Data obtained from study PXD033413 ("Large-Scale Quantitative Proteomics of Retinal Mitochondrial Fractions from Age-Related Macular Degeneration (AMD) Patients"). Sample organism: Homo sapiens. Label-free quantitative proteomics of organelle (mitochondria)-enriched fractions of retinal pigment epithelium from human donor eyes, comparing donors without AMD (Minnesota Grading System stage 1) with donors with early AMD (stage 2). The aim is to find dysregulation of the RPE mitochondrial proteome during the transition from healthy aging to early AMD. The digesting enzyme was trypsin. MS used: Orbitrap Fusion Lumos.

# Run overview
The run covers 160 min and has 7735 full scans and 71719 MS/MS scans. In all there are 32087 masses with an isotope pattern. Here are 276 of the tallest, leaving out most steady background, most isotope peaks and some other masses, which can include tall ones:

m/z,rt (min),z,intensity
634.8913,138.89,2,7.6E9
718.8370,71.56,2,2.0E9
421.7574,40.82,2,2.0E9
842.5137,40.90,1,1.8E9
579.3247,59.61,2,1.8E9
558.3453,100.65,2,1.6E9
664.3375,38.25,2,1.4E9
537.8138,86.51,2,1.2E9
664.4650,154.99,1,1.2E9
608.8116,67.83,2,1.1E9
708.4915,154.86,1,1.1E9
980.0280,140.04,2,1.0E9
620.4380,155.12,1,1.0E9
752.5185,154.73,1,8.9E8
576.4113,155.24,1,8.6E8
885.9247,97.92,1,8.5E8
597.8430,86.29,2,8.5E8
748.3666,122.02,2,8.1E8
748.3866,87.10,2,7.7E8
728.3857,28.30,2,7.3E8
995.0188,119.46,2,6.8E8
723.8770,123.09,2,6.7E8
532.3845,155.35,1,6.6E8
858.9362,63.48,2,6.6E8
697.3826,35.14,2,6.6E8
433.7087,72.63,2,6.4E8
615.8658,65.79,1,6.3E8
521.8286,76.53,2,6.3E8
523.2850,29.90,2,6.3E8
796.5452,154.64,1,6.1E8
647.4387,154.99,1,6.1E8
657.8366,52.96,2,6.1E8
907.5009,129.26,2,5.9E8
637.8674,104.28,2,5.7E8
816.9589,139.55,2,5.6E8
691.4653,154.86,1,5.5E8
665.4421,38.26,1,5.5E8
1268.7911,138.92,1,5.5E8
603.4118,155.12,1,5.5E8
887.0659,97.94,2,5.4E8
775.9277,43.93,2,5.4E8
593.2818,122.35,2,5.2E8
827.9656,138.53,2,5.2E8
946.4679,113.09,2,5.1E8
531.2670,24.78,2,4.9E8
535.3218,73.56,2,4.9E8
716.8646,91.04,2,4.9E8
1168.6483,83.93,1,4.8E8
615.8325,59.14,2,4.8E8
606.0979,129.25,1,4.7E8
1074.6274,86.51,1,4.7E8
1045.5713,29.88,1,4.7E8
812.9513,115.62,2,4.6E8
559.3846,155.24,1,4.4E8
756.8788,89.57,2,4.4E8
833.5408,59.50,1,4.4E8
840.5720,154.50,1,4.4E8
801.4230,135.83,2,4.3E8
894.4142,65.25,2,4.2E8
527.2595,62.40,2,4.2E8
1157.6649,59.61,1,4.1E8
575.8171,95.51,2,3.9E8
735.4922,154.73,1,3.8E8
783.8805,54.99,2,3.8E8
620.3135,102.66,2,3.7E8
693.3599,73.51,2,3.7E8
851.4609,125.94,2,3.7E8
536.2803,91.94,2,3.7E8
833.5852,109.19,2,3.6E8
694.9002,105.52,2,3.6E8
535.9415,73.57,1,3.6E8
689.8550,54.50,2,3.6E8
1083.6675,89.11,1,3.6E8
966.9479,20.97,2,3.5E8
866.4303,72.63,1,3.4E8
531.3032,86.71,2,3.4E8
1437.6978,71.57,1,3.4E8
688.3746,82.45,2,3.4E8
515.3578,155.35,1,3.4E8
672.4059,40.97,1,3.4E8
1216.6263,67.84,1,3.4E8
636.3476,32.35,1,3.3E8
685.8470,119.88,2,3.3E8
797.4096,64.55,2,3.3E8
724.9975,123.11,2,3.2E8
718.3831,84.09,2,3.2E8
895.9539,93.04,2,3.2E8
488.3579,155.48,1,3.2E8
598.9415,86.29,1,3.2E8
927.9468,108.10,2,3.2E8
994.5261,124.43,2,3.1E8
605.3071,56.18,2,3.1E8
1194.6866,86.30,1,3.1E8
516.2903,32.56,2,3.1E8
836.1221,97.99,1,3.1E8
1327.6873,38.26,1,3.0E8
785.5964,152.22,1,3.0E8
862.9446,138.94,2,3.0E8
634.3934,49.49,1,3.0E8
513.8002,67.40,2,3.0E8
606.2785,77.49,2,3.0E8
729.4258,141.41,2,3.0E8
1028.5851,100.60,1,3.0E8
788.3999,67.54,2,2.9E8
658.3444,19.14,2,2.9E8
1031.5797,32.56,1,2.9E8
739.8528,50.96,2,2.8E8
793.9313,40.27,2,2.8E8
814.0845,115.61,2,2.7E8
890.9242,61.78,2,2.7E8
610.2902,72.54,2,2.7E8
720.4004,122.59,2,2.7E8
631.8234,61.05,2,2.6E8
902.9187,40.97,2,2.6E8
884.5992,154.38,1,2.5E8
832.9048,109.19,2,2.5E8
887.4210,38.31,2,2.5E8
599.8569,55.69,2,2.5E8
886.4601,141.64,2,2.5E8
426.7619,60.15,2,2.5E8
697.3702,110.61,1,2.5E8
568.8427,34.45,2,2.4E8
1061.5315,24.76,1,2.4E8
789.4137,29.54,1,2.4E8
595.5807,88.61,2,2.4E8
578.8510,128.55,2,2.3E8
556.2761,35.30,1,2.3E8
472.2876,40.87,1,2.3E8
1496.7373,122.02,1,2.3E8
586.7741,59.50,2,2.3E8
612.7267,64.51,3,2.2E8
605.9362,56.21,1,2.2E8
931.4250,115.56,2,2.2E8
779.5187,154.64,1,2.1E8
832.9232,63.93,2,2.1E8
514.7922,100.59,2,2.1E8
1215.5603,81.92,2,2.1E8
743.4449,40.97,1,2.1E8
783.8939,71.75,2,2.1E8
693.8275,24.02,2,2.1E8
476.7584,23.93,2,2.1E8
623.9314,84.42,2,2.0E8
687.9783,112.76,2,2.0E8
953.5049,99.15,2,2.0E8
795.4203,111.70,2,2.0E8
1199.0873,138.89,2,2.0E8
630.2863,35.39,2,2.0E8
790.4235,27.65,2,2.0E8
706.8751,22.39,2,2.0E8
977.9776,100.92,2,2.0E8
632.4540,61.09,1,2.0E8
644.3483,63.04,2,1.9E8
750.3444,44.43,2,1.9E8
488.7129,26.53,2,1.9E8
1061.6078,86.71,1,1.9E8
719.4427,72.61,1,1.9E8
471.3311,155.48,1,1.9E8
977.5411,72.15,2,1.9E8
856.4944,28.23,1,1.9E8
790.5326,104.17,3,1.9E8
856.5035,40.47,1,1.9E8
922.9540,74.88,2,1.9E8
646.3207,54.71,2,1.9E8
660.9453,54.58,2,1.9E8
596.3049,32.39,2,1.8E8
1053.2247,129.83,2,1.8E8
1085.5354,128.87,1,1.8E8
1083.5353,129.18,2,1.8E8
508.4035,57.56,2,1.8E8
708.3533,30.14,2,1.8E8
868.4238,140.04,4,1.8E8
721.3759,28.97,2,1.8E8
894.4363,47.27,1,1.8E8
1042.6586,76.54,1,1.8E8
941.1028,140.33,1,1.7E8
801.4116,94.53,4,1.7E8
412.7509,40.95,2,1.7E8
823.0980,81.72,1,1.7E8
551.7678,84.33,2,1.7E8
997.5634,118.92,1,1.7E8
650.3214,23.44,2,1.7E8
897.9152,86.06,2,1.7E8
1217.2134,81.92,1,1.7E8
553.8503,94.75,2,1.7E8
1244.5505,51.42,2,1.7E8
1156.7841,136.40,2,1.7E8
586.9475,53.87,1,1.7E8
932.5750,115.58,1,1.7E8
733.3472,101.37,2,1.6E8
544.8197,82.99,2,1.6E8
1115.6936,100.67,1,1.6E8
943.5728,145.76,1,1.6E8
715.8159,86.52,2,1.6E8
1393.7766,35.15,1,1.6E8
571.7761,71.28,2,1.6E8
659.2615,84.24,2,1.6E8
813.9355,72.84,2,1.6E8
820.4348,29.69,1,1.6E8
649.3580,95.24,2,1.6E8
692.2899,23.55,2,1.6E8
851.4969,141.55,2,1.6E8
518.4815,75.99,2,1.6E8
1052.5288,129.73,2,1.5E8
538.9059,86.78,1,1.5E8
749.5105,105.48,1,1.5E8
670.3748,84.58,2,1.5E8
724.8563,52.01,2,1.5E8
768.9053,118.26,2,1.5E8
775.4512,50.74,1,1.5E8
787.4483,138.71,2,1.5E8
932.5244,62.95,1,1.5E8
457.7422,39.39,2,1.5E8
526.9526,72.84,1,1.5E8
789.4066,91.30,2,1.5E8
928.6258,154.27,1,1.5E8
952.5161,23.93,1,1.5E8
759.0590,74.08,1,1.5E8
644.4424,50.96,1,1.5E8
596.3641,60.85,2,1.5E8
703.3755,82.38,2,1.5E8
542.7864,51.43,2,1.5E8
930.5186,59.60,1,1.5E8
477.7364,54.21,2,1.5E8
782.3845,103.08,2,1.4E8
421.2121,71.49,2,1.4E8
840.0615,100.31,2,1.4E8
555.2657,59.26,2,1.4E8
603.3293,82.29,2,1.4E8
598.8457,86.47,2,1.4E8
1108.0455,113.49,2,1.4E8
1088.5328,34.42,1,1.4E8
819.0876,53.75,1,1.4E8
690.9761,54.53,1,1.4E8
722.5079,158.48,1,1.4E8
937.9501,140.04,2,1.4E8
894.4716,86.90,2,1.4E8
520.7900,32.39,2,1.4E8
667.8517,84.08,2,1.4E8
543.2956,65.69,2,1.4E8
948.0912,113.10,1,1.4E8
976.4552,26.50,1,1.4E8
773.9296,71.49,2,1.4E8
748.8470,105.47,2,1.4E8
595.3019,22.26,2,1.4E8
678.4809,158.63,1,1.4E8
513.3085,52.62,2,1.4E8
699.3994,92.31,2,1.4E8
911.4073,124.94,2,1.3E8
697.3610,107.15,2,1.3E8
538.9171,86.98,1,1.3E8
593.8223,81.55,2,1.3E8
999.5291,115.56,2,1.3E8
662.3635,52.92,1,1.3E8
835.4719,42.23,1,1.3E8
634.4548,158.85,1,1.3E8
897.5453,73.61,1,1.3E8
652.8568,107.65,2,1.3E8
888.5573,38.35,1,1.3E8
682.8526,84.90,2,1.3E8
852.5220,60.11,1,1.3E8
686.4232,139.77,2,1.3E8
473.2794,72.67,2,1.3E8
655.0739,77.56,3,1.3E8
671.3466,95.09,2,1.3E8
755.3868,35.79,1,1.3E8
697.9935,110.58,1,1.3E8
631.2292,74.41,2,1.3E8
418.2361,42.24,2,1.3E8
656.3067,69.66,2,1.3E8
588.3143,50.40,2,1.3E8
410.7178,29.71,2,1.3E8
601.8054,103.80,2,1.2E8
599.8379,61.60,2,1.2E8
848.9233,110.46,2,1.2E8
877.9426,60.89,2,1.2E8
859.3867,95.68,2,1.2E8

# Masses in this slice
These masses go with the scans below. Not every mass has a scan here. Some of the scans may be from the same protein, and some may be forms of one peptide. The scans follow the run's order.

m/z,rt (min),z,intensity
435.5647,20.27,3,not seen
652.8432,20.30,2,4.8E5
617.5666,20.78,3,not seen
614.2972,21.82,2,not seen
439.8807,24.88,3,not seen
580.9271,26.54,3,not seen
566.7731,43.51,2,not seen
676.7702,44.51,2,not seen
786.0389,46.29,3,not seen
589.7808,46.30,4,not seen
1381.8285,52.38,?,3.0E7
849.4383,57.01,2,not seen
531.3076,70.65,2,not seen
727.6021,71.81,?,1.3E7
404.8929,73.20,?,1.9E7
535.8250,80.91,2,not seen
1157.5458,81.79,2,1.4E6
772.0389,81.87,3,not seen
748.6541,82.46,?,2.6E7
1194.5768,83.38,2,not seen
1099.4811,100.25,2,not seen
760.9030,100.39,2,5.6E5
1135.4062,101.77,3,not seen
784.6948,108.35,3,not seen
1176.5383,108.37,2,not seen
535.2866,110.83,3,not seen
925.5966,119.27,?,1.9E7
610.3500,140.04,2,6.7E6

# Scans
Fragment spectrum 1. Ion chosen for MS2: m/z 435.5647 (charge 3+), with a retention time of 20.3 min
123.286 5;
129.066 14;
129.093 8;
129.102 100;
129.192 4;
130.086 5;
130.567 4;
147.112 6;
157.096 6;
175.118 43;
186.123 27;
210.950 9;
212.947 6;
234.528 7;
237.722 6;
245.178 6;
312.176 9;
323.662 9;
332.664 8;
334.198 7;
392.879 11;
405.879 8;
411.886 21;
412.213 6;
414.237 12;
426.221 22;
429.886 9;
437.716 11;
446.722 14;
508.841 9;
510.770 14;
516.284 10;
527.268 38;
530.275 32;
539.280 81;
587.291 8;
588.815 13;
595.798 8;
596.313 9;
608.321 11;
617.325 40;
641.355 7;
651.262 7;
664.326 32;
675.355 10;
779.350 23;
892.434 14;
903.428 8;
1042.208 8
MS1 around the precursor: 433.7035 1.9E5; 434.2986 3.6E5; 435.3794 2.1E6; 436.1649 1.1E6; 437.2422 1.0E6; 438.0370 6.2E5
Top hit: AGVGKLDHTNHR 0.99
Annotated peaks: [(129.066, "b2"), (129.102, "internal GV-CO"), (157.096, "internal GV"), (175.118, "y1"), (186.123, "internal GK"), (312.176, "y2"), (323.662, "y5-H2O(2+)"), (332.664, "y5(2+)"), (392.879, "y10(3+)"), (411.886, "y11(3+)"), (414.237, "internal GKLD"), (426.221, "y3"), (429.886, "precursor-NH3(3+)"), (437.716, "y7-H2O(2+)"), (446.722, "y7(2+)"), (510.770, "y8(2+)"), (527.268, "y4"), (530.275, "y9-H2O(2+)"), (539.280, "y9(2+)"), (588.815, "y10(2+)"), (608.321, "y11-H2O(2+)"), (617.325, "y11(2+)"), (641.355, "b7"), (664.326, "y5"), (779.350, "y6"), (892.434, "y7")]

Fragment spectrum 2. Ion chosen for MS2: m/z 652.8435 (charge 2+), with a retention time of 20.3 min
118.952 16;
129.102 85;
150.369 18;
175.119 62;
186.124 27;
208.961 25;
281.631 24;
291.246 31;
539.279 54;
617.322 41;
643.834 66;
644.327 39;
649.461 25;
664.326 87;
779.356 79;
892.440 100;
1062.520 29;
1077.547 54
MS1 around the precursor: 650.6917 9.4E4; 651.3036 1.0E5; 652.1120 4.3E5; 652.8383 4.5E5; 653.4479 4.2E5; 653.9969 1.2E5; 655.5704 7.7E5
Same neutral mass as scan 1, at another charge and at about the same time. The peaks in common include scan 1's y1, y5, y6, y7, y9(2+) and y11(2+).
Top hit: AGVGKLDHTNHR 0.99
Annotated peaks: [(175.119, "y1"), (186.124, "internal GK"), (539.279, "y9(2+)"), (617.322, "y11(2+)"), (643.834, "precursor-H2O(2+)"), (644.327, "precursor-NH3(2+)"), (664.326, "y5"), (779.356, "y6"), (892.440, "y7"), (1077.547, "y9")]

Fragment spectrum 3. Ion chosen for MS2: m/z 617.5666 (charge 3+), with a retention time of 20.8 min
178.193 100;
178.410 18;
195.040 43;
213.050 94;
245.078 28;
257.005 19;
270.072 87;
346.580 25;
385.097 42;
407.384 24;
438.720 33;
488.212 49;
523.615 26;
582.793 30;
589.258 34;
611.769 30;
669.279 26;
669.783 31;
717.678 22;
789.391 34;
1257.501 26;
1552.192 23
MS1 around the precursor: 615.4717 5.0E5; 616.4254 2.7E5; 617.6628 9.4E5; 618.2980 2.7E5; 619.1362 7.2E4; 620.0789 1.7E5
Top hit: DN(-nh3)GDEDGC(cam)ESGPHDVHK 0.40
Annotated peaks: [(195.040, "b2-H2O"), (213.050, "b2"), (245.078, "internal DE"), (270.072, "b3"), (385.097, "b4"), (438.720, "y8(2+)"), (611.769, "y11(2+)"), (669.279, "y12(2+)"), (669.783, "y12(2+) M+1"), (789.391, "y7")]

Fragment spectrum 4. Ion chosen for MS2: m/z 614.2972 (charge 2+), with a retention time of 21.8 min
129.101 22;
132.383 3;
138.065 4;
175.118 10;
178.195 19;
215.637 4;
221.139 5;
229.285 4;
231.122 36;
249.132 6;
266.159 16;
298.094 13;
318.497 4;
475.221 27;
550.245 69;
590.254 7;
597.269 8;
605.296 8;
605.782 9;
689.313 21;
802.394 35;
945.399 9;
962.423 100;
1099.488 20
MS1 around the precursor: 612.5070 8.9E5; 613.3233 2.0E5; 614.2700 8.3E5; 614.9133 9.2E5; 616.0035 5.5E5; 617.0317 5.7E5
Top hit: KHC(cam)IVDNGER 0.99
Annotated peaks: [(175.118, "y1"), (249.132, "b2-NH3"), (266.159, "b2"), (298.094, "internal HC(cam)"), (475.221, "y4"), (550.245, "y9(2+)"), (590.254, "y5"), (605.296, "precursor-H2O(2+)"), (605.782, "precursor-NH3(2+)"), (689.313, "y6"), (802.394, "y7"), (945.399, "y8-NH3"), (962.423, "y8"), (1099.488, "y9")]

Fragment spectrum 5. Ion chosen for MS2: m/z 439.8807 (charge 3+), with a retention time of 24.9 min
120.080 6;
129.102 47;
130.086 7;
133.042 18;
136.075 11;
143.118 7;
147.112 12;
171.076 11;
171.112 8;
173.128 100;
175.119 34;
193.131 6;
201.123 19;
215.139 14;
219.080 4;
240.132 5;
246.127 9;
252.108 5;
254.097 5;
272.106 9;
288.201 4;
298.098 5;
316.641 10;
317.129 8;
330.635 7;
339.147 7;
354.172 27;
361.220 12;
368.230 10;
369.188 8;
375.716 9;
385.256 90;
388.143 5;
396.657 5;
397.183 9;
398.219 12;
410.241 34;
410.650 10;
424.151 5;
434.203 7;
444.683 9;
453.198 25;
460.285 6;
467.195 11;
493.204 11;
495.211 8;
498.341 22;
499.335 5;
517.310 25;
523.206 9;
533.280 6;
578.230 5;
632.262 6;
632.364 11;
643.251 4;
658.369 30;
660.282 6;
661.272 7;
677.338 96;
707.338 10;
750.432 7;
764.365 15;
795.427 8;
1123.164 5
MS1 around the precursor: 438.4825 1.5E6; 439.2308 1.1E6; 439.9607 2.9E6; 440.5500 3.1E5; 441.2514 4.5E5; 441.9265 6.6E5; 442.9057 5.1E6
Top hit: C(pyrocam)KNHHC(cam)IPLR 0.75
Annotated peaks: [(133.042, "imm C(cam)"), (175.119, "y1"), (193.131, "y3(2+)"), (254.097, "b2-H2O"), (272.106, "b2"), (288.201, "y2"), (330.635, "b5(2+)"), (368.230, "y3-NH3"), (385.256, "y3"), (398.219, "y6(2+)"), (410.650, "b6(2+)"), (434.203, "precursor-NH3(3+)"), (467.195, "b7(2+)"), (495.211, "a4"), (498.341, "y4"), (523.206, "b4"), (658.369, "y5"), (795.427, "y6")]

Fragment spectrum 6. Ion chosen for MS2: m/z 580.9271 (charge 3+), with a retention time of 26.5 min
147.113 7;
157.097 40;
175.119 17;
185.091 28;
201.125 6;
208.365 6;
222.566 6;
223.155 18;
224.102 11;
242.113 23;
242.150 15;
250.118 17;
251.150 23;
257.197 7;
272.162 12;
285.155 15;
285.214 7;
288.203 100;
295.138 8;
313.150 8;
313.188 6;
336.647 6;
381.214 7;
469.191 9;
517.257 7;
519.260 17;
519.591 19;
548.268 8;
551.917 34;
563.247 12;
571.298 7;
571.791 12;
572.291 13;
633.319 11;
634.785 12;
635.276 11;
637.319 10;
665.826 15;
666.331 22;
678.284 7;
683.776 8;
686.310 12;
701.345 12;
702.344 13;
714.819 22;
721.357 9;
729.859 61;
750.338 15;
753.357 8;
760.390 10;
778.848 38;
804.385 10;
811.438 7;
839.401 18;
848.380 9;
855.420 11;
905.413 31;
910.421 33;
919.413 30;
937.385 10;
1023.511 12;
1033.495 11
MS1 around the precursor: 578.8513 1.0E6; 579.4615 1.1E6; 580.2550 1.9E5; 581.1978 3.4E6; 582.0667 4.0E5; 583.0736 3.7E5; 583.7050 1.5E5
Top hit: SPGAGPSLHHS(ph)TEDLR 0.95
Annotated peaks: [(157.097, "a2"), (175.119, "y1"), (185.091, "b2"), (201.125, "internal SL"), (223.155, "internal LH-CO"), (224.102, "b3-H2O"), (242.113, "b3"), (251.150, "internal LH"), (285.155, "a4"), (288.203, "y2"), (295.138, "b4-H2O"), (313.150, "b4"), (469.191, "y7(2+)"), (548.268, "precursor-H3PO4(3+)"), (551.917, "y15(3+)"), (572.291, "internal PSLHH"), (633.319, "y5"), (637.319, "y11-H3PO4(2+)"), (665.826, "y12-H3PO4(2+)"), (666.331, "y12-H3PO4(2+) M+1"), (686.310, "y11(2+)"), (701.345, "y13-H3PO4(2+)"), (702.344, "y6-H3PO4"), (714.819, "y12(2+)"), (729.859, "y14-H3PO4(2+)"), (750.338, "y13(2+)"), (778.848, "y14(2+)"), (839.401, "y7-H3PO4"), (937.385, "y7")]

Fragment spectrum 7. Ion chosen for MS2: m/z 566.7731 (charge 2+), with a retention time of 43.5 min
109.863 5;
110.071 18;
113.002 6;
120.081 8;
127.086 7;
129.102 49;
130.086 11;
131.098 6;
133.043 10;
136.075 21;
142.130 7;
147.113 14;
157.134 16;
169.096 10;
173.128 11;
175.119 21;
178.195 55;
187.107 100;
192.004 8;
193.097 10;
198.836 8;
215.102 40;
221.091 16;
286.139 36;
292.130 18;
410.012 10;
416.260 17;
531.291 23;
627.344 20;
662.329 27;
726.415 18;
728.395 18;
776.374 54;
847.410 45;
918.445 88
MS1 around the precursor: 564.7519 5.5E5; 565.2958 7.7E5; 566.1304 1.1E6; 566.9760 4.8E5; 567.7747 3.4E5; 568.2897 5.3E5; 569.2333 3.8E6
Top hit: DVAANMDQIR 0.99
Annotated peaks: [(175.119, "y1"), (187.107, "a2"), (215.102, "b2"), (286.139, "b3"), (416.260, "y3"), (531.291, "y4"), (662.329, "y5"), (776.374, "y6"), (847.410, "y7"), (918.445, "y8")]

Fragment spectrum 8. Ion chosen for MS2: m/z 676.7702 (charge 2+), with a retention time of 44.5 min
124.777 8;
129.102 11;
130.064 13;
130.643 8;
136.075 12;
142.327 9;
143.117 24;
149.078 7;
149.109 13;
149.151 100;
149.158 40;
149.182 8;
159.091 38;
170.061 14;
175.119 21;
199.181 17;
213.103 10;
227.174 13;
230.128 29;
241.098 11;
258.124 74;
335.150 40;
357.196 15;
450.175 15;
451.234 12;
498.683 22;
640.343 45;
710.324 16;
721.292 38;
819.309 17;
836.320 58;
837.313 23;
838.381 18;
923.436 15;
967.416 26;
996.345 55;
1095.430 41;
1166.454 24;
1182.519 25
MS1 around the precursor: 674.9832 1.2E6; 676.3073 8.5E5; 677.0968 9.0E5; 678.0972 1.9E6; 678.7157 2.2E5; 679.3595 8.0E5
Top hit: WAVC(cam)N(deam)GVDDC(cam)R 0.99
Annotated peaks: [(159.091, "imm W"), (175.119, "y1"), (230.128, "a2"), (258.124, "b2"), (335.150, "y2"), (357.196, "b3"), (450.175, "y3"), (498.683, "y8(2+)"), (721.292, "y6"), (836.320, "y7"), (996.345, "y8"), (1095.430, "y9"), (1166.454, "y10")]

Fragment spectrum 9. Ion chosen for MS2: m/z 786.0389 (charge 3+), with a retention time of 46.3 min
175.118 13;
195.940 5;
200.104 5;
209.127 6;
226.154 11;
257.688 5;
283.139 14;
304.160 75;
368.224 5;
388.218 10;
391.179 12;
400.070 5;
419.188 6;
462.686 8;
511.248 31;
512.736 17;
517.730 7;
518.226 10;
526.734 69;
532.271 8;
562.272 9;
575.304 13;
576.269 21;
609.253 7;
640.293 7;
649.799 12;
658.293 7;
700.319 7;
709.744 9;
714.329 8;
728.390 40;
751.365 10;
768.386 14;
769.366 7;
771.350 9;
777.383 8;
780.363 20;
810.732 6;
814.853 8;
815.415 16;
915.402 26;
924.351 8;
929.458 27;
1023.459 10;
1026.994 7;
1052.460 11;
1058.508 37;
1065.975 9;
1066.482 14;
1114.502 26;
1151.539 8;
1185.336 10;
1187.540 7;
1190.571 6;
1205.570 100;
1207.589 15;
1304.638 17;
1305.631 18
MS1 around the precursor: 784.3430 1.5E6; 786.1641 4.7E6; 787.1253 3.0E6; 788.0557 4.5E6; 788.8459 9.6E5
Top hit: KPSTEGGEEHVFENSPVLDER 0.99
Annotated peaks: [(175.118, "y1"), (209.127, "b2-NH3"), (226.154, "b2"), (304.160, "y2"), (419.188, "y3"), (517.730, "b10-H2O(2+)"), (518.226, "b10-NH3(2+)"), (526.734, "b10(2+)"), (532.271, "y4"), (576.269, "b11(2+)"), (640.293, "b7-NH3"), (649.799, "b12(2+)"), (714.329, "b13(2+)"), (728.390, "y6"), (771.350, "b14(2+)"), (780.363, "precursor-NH3(3+)"), (814.853, "b15(2+)"), (815.415, "y7"), (915.402, "b9"), (929.458, "y8"), (1052.460, "b10"), (1058.508, "y9"), (1065.975, "y19(2+)"), (1066.482, "y19(2+) M+1"), (1114.502, "y20(2+)"), (1151.539, "b11"), (1205.570, "y10"), (1304.638, "y11"), (1305.631, "y11 M+1")]

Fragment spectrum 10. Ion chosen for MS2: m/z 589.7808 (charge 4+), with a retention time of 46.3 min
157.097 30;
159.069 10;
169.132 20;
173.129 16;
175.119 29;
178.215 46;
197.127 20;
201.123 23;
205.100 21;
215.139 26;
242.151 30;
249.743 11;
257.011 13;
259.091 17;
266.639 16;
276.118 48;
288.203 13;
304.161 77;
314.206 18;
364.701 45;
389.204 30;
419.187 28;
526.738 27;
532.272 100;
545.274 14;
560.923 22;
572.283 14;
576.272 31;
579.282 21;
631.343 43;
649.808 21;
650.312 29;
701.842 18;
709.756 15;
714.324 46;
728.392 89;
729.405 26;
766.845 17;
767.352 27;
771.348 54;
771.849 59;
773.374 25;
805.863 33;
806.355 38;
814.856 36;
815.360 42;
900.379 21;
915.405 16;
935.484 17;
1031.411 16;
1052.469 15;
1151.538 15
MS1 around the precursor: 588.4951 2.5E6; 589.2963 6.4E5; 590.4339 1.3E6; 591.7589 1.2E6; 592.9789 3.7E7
Same neutral mass as scan 9, at another charge and at about the same time. The peaks in common include scan 9's b13(2+), b14(2+), b15(2+), y1, y2, y3, y4 and y6.
Top hit: KPSTEGGEEHVFENSPVLDER 0.99
Annotated peaks: [(157.097, "b3(2+)"), (169.132, "internal PV-CO"), (175.119, "y1"), (197.127, "internal PV"), (259.091, "internal EE"), (266.639, "y4(2+)"), (304.161, "y2"), (364.701, "y6(2+)"), (419.187, "y3"), (526.738, "b10(2+)"), (532.272, "y4"), (576.272, "b11(2+)"), (631.343, "y5"), (649.808, "b12(2+)"), (650.312, "b12(2+) M+1"), (714.324, "b13(2+)"), (728.392, "y6"), (771.348, "b14(2+)"), (771.849, "b14(2+) M+1"), (805.863, "b15-H2O(2+)"), (806.355, "b15-NH3(2+)"), (814.856, "b15(2+)"), (815.360, "b15(2+) M+1"), (915.405, "b9"), (1052.469, "b10"), (1151.538, "b11")]

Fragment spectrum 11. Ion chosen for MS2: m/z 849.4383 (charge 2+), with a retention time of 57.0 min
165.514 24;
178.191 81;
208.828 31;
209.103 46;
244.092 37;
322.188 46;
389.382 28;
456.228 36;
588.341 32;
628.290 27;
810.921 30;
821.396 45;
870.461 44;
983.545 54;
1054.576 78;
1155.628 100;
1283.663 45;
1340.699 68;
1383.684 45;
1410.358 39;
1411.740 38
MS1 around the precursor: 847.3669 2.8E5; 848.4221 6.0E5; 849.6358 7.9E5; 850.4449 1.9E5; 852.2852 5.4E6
Top hit: ASQAGQTALMLAVSHGR 0.90
Annotated peaks: [(456.228, "y4"), (870.461, "y8"), (983.545, "y9"), (1054.576, "y10"), (1155.628, "y11"), (1283.663, "y12"), (1340.699, "y13"), (1411.740, "y14")]

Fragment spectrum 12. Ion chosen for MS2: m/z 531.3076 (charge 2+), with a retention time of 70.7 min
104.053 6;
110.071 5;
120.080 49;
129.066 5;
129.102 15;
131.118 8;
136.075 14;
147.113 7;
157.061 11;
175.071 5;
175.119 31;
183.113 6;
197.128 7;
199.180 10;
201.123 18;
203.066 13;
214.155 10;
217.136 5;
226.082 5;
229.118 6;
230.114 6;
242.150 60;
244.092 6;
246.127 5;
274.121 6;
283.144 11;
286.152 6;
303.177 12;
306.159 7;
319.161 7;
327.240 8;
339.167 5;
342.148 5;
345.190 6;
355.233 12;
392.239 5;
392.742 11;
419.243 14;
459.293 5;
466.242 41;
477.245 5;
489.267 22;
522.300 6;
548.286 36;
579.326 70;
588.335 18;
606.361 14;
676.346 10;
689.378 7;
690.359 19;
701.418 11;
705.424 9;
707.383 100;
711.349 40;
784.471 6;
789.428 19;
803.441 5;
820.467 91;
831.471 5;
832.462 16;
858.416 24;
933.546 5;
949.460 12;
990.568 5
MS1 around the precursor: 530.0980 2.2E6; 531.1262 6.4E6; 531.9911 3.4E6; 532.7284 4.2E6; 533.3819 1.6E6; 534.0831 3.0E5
Top hit: AGILQLYQR 0.99
Annotated peaks: [(129.066, "b2"), (136.075, "imm Y"), (175.119, "y1"), (214.155, "a3"), (242.150, "b3"), (286.152, "y2-NH3"), (303.177, "y2"), (327.240, "a4"), (355.233, "b4"), (466.242, "y3"), (522.300, "precursor-H2O(2+)"), (579.326, "y4"), (690.359, "y5-NH3"), (707.383, "y5"), (803.441, "y6-NH3"), (820.467, "y6"), (933.546, "y7"), (990.568, "y8")]

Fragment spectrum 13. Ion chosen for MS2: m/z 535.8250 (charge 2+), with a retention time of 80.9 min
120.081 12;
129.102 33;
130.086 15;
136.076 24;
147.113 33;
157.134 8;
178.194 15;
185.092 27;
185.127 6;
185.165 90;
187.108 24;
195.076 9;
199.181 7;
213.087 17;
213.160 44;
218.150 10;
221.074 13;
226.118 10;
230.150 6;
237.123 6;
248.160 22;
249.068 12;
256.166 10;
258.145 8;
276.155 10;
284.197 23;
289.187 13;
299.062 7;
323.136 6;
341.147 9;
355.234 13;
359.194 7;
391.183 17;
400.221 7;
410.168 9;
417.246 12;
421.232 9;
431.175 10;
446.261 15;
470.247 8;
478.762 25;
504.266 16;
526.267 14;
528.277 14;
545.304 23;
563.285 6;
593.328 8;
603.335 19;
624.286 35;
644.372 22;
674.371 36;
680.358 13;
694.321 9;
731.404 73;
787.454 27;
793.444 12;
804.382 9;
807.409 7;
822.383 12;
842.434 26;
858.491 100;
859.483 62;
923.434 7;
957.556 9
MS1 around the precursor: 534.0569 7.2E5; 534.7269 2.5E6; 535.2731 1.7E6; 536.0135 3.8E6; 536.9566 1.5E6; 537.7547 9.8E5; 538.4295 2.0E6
Top hit: LVALAVIDEK 0.99
Annotated peaks: [(129.102, "y1-H2O"), (130.086, "y1-NH3"), (147.113, "y1"), (185.165, "a2"), (213.160, "b2"), (256.166, "internal ALA"), (258.145, "y2-H2O"), (276.155, "y2"), (284.197, "b3"), (355.234, "internal VALA"), (391.183, "y3"), (421.232, "y8-NH3(2+)"), (504.266, "y4"), (603.335, "y5"), (674.371, "y6"), (787.454, "y7"), (858.491, "y8"), (957.556, "y9")]

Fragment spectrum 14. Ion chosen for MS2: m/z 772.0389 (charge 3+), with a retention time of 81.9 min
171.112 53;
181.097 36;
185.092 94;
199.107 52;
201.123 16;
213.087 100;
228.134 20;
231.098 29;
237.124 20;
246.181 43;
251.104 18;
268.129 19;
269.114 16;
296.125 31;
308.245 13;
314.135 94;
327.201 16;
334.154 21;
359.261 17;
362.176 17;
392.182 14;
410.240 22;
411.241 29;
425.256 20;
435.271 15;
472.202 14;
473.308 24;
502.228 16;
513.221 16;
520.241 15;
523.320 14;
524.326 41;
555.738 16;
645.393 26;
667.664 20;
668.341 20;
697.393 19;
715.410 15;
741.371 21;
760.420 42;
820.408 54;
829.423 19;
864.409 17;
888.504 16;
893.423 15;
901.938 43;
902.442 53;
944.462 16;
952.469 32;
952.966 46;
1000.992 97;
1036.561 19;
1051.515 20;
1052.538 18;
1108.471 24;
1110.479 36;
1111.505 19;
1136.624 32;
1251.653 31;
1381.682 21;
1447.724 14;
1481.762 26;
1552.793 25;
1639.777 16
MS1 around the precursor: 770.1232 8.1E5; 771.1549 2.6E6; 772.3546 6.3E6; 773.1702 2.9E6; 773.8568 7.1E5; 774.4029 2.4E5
Top hit: DPTPTYSATEDTFKDTANLVK 0.99
Annotated peaks: [(171.112, "internal PT-CO"), (181.097, "internal PT-H2O"), (185.092, "a2"), (199.107, "internal PT"), (213.087, "b2"), (228.134, "internal NL"), (231.098, "internal TE"), (246.181, "y2"), (251.104, "internal YS"), (296.125, "b3-H2O"), (314.135, "b3"), (327.201, "internal NLV"), (359.261, "y3"), (473.308, "y4"), (520.241, "internal PTYSA"), (645.393, "y6"), (667.664, "y18(3+)"), (741.371, "y13(2+)"), (760.420, "y7"), (820.408, "y15(2+)"), (888.504, "y8"), (893.423, "y16-NH3(2+)"), (901.938, "y16(2+)"), (902.442, "y16(2+) M+1"), (952.469, "y17(2+)"), (952.966, "y17(2+) M+1"), (1000.992, "y18(2+)"), (1051.515, "y19(2+)"), (1136.624, "y10"), (1251.653, "y11"), (1481.762, "y13"), (1552.793, "y14")]

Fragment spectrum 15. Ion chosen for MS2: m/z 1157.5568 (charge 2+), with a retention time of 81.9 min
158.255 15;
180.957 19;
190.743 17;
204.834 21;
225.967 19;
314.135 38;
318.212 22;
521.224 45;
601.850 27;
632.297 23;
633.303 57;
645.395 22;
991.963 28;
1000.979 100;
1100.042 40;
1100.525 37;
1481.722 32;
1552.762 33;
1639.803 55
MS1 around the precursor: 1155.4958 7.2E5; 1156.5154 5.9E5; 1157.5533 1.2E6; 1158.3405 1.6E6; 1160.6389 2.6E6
The same neutral mass as scan 14, in a different charge state and at about the same time. Recurring here: that scan's b3, y6, y14 and y18(2+).
Top hit: DPTPTYSATEDTFKDTANLVK 0.90
Annotated peaks: [(314.135, "b3"), (645.395, "y6"), (991.963, "y18-H2O(2+)"), (1000.979, "y18(2+)"), (1100.042, "y20(2+)"), (1481.722, "y13"), (1552.762, "y14"), (1639.803, "y15")]

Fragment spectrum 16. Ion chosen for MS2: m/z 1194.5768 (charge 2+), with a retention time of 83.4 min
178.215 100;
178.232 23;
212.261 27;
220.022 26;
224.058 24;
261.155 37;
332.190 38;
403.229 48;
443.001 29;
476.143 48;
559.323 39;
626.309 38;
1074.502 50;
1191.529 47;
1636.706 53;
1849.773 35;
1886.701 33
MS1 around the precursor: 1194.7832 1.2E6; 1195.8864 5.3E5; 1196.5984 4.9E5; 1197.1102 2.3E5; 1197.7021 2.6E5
Top hit: KIPSLNVDC(cam)AVLDC(cam)EDGVAANK 0.90
Annotated peaks: [(261.155, "y2"), (332.190, "y3"), (403.229, "y4"), (559.323, "y6"), (626.309, "internal PSLNVD"), (1191.529, "y11"), (1636.706, "y15"), (1849.773, "y17")]

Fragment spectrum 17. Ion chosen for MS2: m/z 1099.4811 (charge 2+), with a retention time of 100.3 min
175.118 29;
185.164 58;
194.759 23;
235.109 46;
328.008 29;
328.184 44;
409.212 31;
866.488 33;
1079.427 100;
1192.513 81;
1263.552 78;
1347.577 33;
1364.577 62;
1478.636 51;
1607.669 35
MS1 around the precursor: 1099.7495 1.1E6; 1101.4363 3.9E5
Top hit: VKC(cam)MANEVMEDPGQGSSMAR picked at isotope +1 0.60
Annotated peaks: [(175.118, "y1"), (1192.513, "b10"), (1347.577, "y13-NH3"), (1364.577, "y13"), (1607.669, "y15")]

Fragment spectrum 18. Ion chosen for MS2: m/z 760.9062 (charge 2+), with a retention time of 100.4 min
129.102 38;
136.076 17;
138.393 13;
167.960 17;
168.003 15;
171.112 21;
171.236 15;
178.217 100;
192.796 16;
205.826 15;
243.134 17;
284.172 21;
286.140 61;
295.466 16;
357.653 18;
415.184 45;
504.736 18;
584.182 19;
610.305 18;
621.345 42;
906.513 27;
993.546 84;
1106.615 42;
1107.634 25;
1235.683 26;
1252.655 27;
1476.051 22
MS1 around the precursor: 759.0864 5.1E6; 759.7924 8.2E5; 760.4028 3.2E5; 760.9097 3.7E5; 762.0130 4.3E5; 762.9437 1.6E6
Top hit: DGLELSTAITHVHK 0.90
Annotated peaks: [(129.102, "y1-H2O"), (171.112, "internal GL"), (243.134, "internal LE"), (284.172, "y2"), (286.140, "b3"), (415.184, "b4"), (621.345, "y5"), (906.513, "y8"), (993.546, "y9"), (1106.615, "y10"), (1235.683, "y11")]

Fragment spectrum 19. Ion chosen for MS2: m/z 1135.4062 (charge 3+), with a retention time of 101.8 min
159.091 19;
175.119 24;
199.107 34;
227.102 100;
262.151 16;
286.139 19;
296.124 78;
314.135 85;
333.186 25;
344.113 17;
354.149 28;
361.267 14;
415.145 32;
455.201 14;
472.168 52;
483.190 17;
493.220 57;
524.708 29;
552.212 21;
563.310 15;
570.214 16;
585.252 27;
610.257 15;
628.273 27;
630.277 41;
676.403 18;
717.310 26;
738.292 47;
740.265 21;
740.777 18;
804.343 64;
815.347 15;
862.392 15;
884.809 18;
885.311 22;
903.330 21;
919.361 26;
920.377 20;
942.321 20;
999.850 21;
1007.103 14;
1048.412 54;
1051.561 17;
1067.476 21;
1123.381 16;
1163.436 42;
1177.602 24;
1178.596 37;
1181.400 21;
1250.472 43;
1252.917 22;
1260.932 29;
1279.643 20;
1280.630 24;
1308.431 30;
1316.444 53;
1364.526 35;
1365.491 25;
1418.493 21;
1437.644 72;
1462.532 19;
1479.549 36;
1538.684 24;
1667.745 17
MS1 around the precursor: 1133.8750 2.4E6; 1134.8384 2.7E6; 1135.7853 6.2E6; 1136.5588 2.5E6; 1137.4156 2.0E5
Top hit: C(pyrocam)IPESWQC(cam)DTFNDC(cam)EDNSDEDSSHC(cam)ASR 0.70
Annotated peaks: [(159.091, "imm W"), (175.119, "y1"), (199.107, "internal PE-CO"), (227.102, "internal PE"), (262.151, "y2"), (296.124, "internal PES-H2O"), (314.135, "internal PES"), (333.186, "y3"), (354.149, "b3"), (483.190, "b4"), (493.220, "y4"), (524.708, "y9(2+)"), (552.212, "b5-H2O"), (570.214, "b5"), (628.273, "internal PESWQ"), (630.277, "y5"), (717.310, "y6"), (738.292, "b6-H2O"), (740.265, "y13(2+)"), (804.343, "y7"), (884.809, "y15(2+)"), (885.311, "y15(2+) M+1"), (919.361, "y8"), (942.321, "y16(2+)"), (1048.412, "y9"), (1163.436, "y10"), (1250.472, "y11"), (1260.932, "y21(2+)"), (1316.444, "y22-NH3(2+)"), (1364.526, "y12"), (1462.532, "y13-NH3"), (1479.549, "y13")]

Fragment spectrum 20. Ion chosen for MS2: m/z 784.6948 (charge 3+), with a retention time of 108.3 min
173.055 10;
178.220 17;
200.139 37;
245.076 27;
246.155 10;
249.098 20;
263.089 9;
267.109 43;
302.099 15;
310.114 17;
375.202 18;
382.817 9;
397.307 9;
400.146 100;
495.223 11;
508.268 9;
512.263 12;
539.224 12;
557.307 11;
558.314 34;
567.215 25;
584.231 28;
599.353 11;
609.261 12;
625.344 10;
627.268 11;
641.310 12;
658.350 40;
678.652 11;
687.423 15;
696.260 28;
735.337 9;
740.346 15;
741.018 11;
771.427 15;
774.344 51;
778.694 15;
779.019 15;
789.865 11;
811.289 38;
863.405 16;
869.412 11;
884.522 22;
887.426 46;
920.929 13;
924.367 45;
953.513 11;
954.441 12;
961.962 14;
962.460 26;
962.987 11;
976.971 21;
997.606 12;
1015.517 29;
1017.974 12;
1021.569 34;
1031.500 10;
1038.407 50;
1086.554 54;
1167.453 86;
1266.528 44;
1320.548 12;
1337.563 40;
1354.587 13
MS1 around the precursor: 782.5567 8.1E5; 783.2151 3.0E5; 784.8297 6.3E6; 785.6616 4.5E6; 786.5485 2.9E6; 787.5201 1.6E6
Top hit: DGEQHEDLNEVAKLFNIHED 0.99
Annotated peaks: [(173.055, "b2"), (200.139, "internal AK"), (245.076, "y2-H2O"), (249.098, "internal HE-H2O"), (263.089, "y2"), (267.109, "internal HE"), (302.099, "b3"), (375.202, "internal LFN"), (400.146, "y3"), (495.223, "y4-H2O"), (508.268, "y8(2+)"), (512.263, "internal FNIH"), (539.224, "a5"), (567.215, "b5"), (584.231, "b10(2+)"), (609.261, "y5-H2O"), (627.268, "y5"), (696.260, "b6"), (774.344, "y6"), (778.694, "precursor-H2O(3+)"), (779.019, "precursor-NH3(3+)"), (789.865, "b14(2+)"), (811.289, "b7"), (863.405, "b15(2+)"), (869.412, "y7-H2O"), (887.426, "y7"), (924.367, "b8"), (961.962, "y16(2+)"), (962.460, "y16(2+) M+1"), (976.971, "b17(2+)"), (1015.517, "y8"), (1038.407, "b9"), (1086.554, "y9"), (1167.453, "b10"), (1266.528, "b11"), (1320.548, "b12-NH3"), (1337.563, "b12")]

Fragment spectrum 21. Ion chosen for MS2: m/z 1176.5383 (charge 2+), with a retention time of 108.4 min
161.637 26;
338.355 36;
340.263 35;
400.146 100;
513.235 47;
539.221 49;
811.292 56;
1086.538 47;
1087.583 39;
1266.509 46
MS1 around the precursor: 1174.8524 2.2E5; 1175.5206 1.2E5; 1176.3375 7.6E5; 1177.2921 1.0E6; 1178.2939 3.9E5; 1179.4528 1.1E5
The same neutral mass as scan 20, in a different charge state and at about the same time. Recurring here: scan 20's b7, b11, y3 and y9.
Top hit: DGEQHEDLNEVAKLFNIHED 0.60
Annotated peaks: [(400.146, "y3"), (513.235, "y4"), (811.292, "b7"), (1086.538, "y9"), (1266.509, "b11")]

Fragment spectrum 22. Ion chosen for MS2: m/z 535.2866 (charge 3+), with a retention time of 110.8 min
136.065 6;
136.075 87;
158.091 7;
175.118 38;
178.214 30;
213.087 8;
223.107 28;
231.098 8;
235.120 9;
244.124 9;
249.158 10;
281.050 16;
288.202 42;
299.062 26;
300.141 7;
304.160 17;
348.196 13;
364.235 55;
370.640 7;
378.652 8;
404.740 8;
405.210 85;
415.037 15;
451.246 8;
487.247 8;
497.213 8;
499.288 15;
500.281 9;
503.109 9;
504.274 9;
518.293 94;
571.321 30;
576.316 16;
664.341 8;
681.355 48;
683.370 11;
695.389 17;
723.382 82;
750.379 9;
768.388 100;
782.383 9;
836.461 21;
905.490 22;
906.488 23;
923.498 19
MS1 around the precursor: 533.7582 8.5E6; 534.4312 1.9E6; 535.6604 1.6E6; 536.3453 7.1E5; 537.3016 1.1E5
Top hit: LLHPDFISYLTER 0.99
Annotated peaks: [(136.075, "imm Y"), (158.091, "y1-NH3"), (175.118, "y1"), (213.087, "internal PD"), (231.098, "internal TE"), (235.120, "internal HP"), (304.160, "y2"), (364.235, "b3"), (405.210, "y3"), (497.213, "internal HPDF"), (500.281, "y4-H2O"), (518.293, "y4"), (576.316, "b5"), (681.355, "y5"), (695.389, "a6"), (723.382, "b6"), (750.379, "y6-H2O"), (768.388, "y6"), (836.461, "b7"), (905.490, "b8-H2O"), (906.488, "b8-H2O M+1"), (923.498, "b8")]

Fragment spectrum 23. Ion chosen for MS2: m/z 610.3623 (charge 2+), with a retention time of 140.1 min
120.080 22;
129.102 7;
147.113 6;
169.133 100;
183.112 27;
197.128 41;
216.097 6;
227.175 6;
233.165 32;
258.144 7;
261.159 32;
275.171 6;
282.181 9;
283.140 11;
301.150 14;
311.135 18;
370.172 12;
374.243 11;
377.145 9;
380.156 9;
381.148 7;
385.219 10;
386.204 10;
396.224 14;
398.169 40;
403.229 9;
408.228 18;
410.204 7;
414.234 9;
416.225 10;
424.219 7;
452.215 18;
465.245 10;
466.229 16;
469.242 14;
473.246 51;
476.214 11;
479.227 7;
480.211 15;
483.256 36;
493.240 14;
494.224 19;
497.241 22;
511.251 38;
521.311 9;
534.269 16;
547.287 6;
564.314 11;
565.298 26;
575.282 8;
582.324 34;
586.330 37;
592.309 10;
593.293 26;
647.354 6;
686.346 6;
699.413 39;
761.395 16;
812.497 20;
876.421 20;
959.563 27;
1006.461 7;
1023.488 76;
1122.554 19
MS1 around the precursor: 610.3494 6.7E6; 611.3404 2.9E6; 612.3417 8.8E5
Top hit: FLFILLGPSGR 0.99
Annotated peaks: [(120.080, "imm F"), (233.165, "a2"), (261.159, "b2"), (374.243, "internal LFI"), (408.228, "b3"), (416.225, "y4"), (473.246, "y5"), (521.311, "b4"), (586.330, "y6"), (699.413, "y7"), (812.497, "y8"), (959.563, "y9")]

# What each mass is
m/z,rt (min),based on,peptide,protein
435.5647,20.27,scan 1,AGVGKLDHTNHR,SLC4A5
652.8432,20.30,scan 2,AGVGKLDHTNHR,SLC4A5
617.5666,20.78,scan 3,DN(-nh3)GDEDGC(cam)ESGPHDVHK (only a guess),"LRP2, if the peptide is right"
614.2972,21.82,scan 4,KHC(cam)IVDNGER,LRP2
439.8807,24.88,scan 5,C(pyrocam)KNHHC(cam)IPLR (uncertain),"LRP2, if the peptide is right"
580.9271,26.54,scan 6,SPGAGPSLHHS(ph)TEDLR,SLC4A5
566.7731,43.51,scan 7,DVAANMDQIR,SASH1
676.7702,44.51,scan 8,WAVC(cam)N(deam)GVDDC(cam)R,LRP2
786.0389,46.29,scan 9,KPSTEGGEEHVFENSPVLDER,SASH1
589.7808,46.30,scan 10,KPSTEGGEEHVFENSPVLDER,SASH1
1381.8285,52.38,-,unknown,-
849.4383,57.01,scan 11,ASQAGQTALMLAVSHGR,KANK1 (or a close relative)
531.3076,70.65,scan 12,AGILQLYQR,ST6GALNAC2
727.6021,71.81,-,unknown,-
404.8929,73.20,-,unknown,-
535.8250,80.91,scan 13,LVALAVIDEK,TMX3
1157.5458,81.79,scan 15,DPTPTYSATEDTFKDTANLVK,LRP2
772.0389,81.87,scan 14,DPTPTYSATEDTFKDTANLVK,LRP2
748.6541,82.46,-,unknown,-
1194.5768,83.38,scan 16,KIPSLNVDC(cam)AVLDC(cam)EDGVAANK,CLYBL
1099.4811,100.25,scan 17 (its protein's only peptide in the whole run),VKC(cam)MANEVMEDPGQGSSMAR picked at isotope +1 (uncertain),"CEFIP, if the peptide is right (rests on one peptide)"
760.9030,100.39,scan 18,DGLELSTAITHVHK,MCFD2
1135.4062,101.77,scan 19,C(pyrocam)IPESWQC(cam)DTFNDC(cam)EDNSDEDSSHC(cam)ASR (uncertain),"LRP2, if the peptide is right"
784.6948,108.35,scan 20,DGEQHEDLNEVAKLFNIHED,AIFM1
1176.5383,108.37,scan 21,DGEQHEDLNEVAKLFNIHED (uncertain),"AIFM1, if the peptide is right"
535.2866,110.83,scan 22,LLHPDFISYLTER,ST6GALNAC2
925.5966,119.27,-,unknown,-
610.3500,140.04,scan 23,FLFILLGPSGR,SLC4A5

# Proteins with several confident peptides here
- Scans 1, 2, 6 and 23: 3 peptides of Electrogenic sodium bicarbonate cotransporter 4 (SLC4A5, Q9BY07). These scans cover residues 8-19, 245-260 and 343-353 of its 1137 residues.
- Scans 4, 8, 14 and 15: 3 peptides of Low-density lipoprotein receptor-related protein 2 (LRP2, P98164). These scans cover residues 2690-2699, 3696-3706 and 4630-4650 of its 4655 residues. Scans 3, 5 and 19 may belong here too.
- Scans 7, 9 and 10: 2 peptides of SAM and SH3 domain-containing protein 1 (SASH1, O94885). These scans cover residues 283-303 and 1140-1149 of its 1247 residues.
- Scans 12 and 22: 2 peptides of Alpha-N-acetylgalactosaminide alpha-2,6-sialyltransferase 2 (ST6GALNAC2, Q9UJ37). These scans cover residues 274-286 and 366-374 of its 374 residues.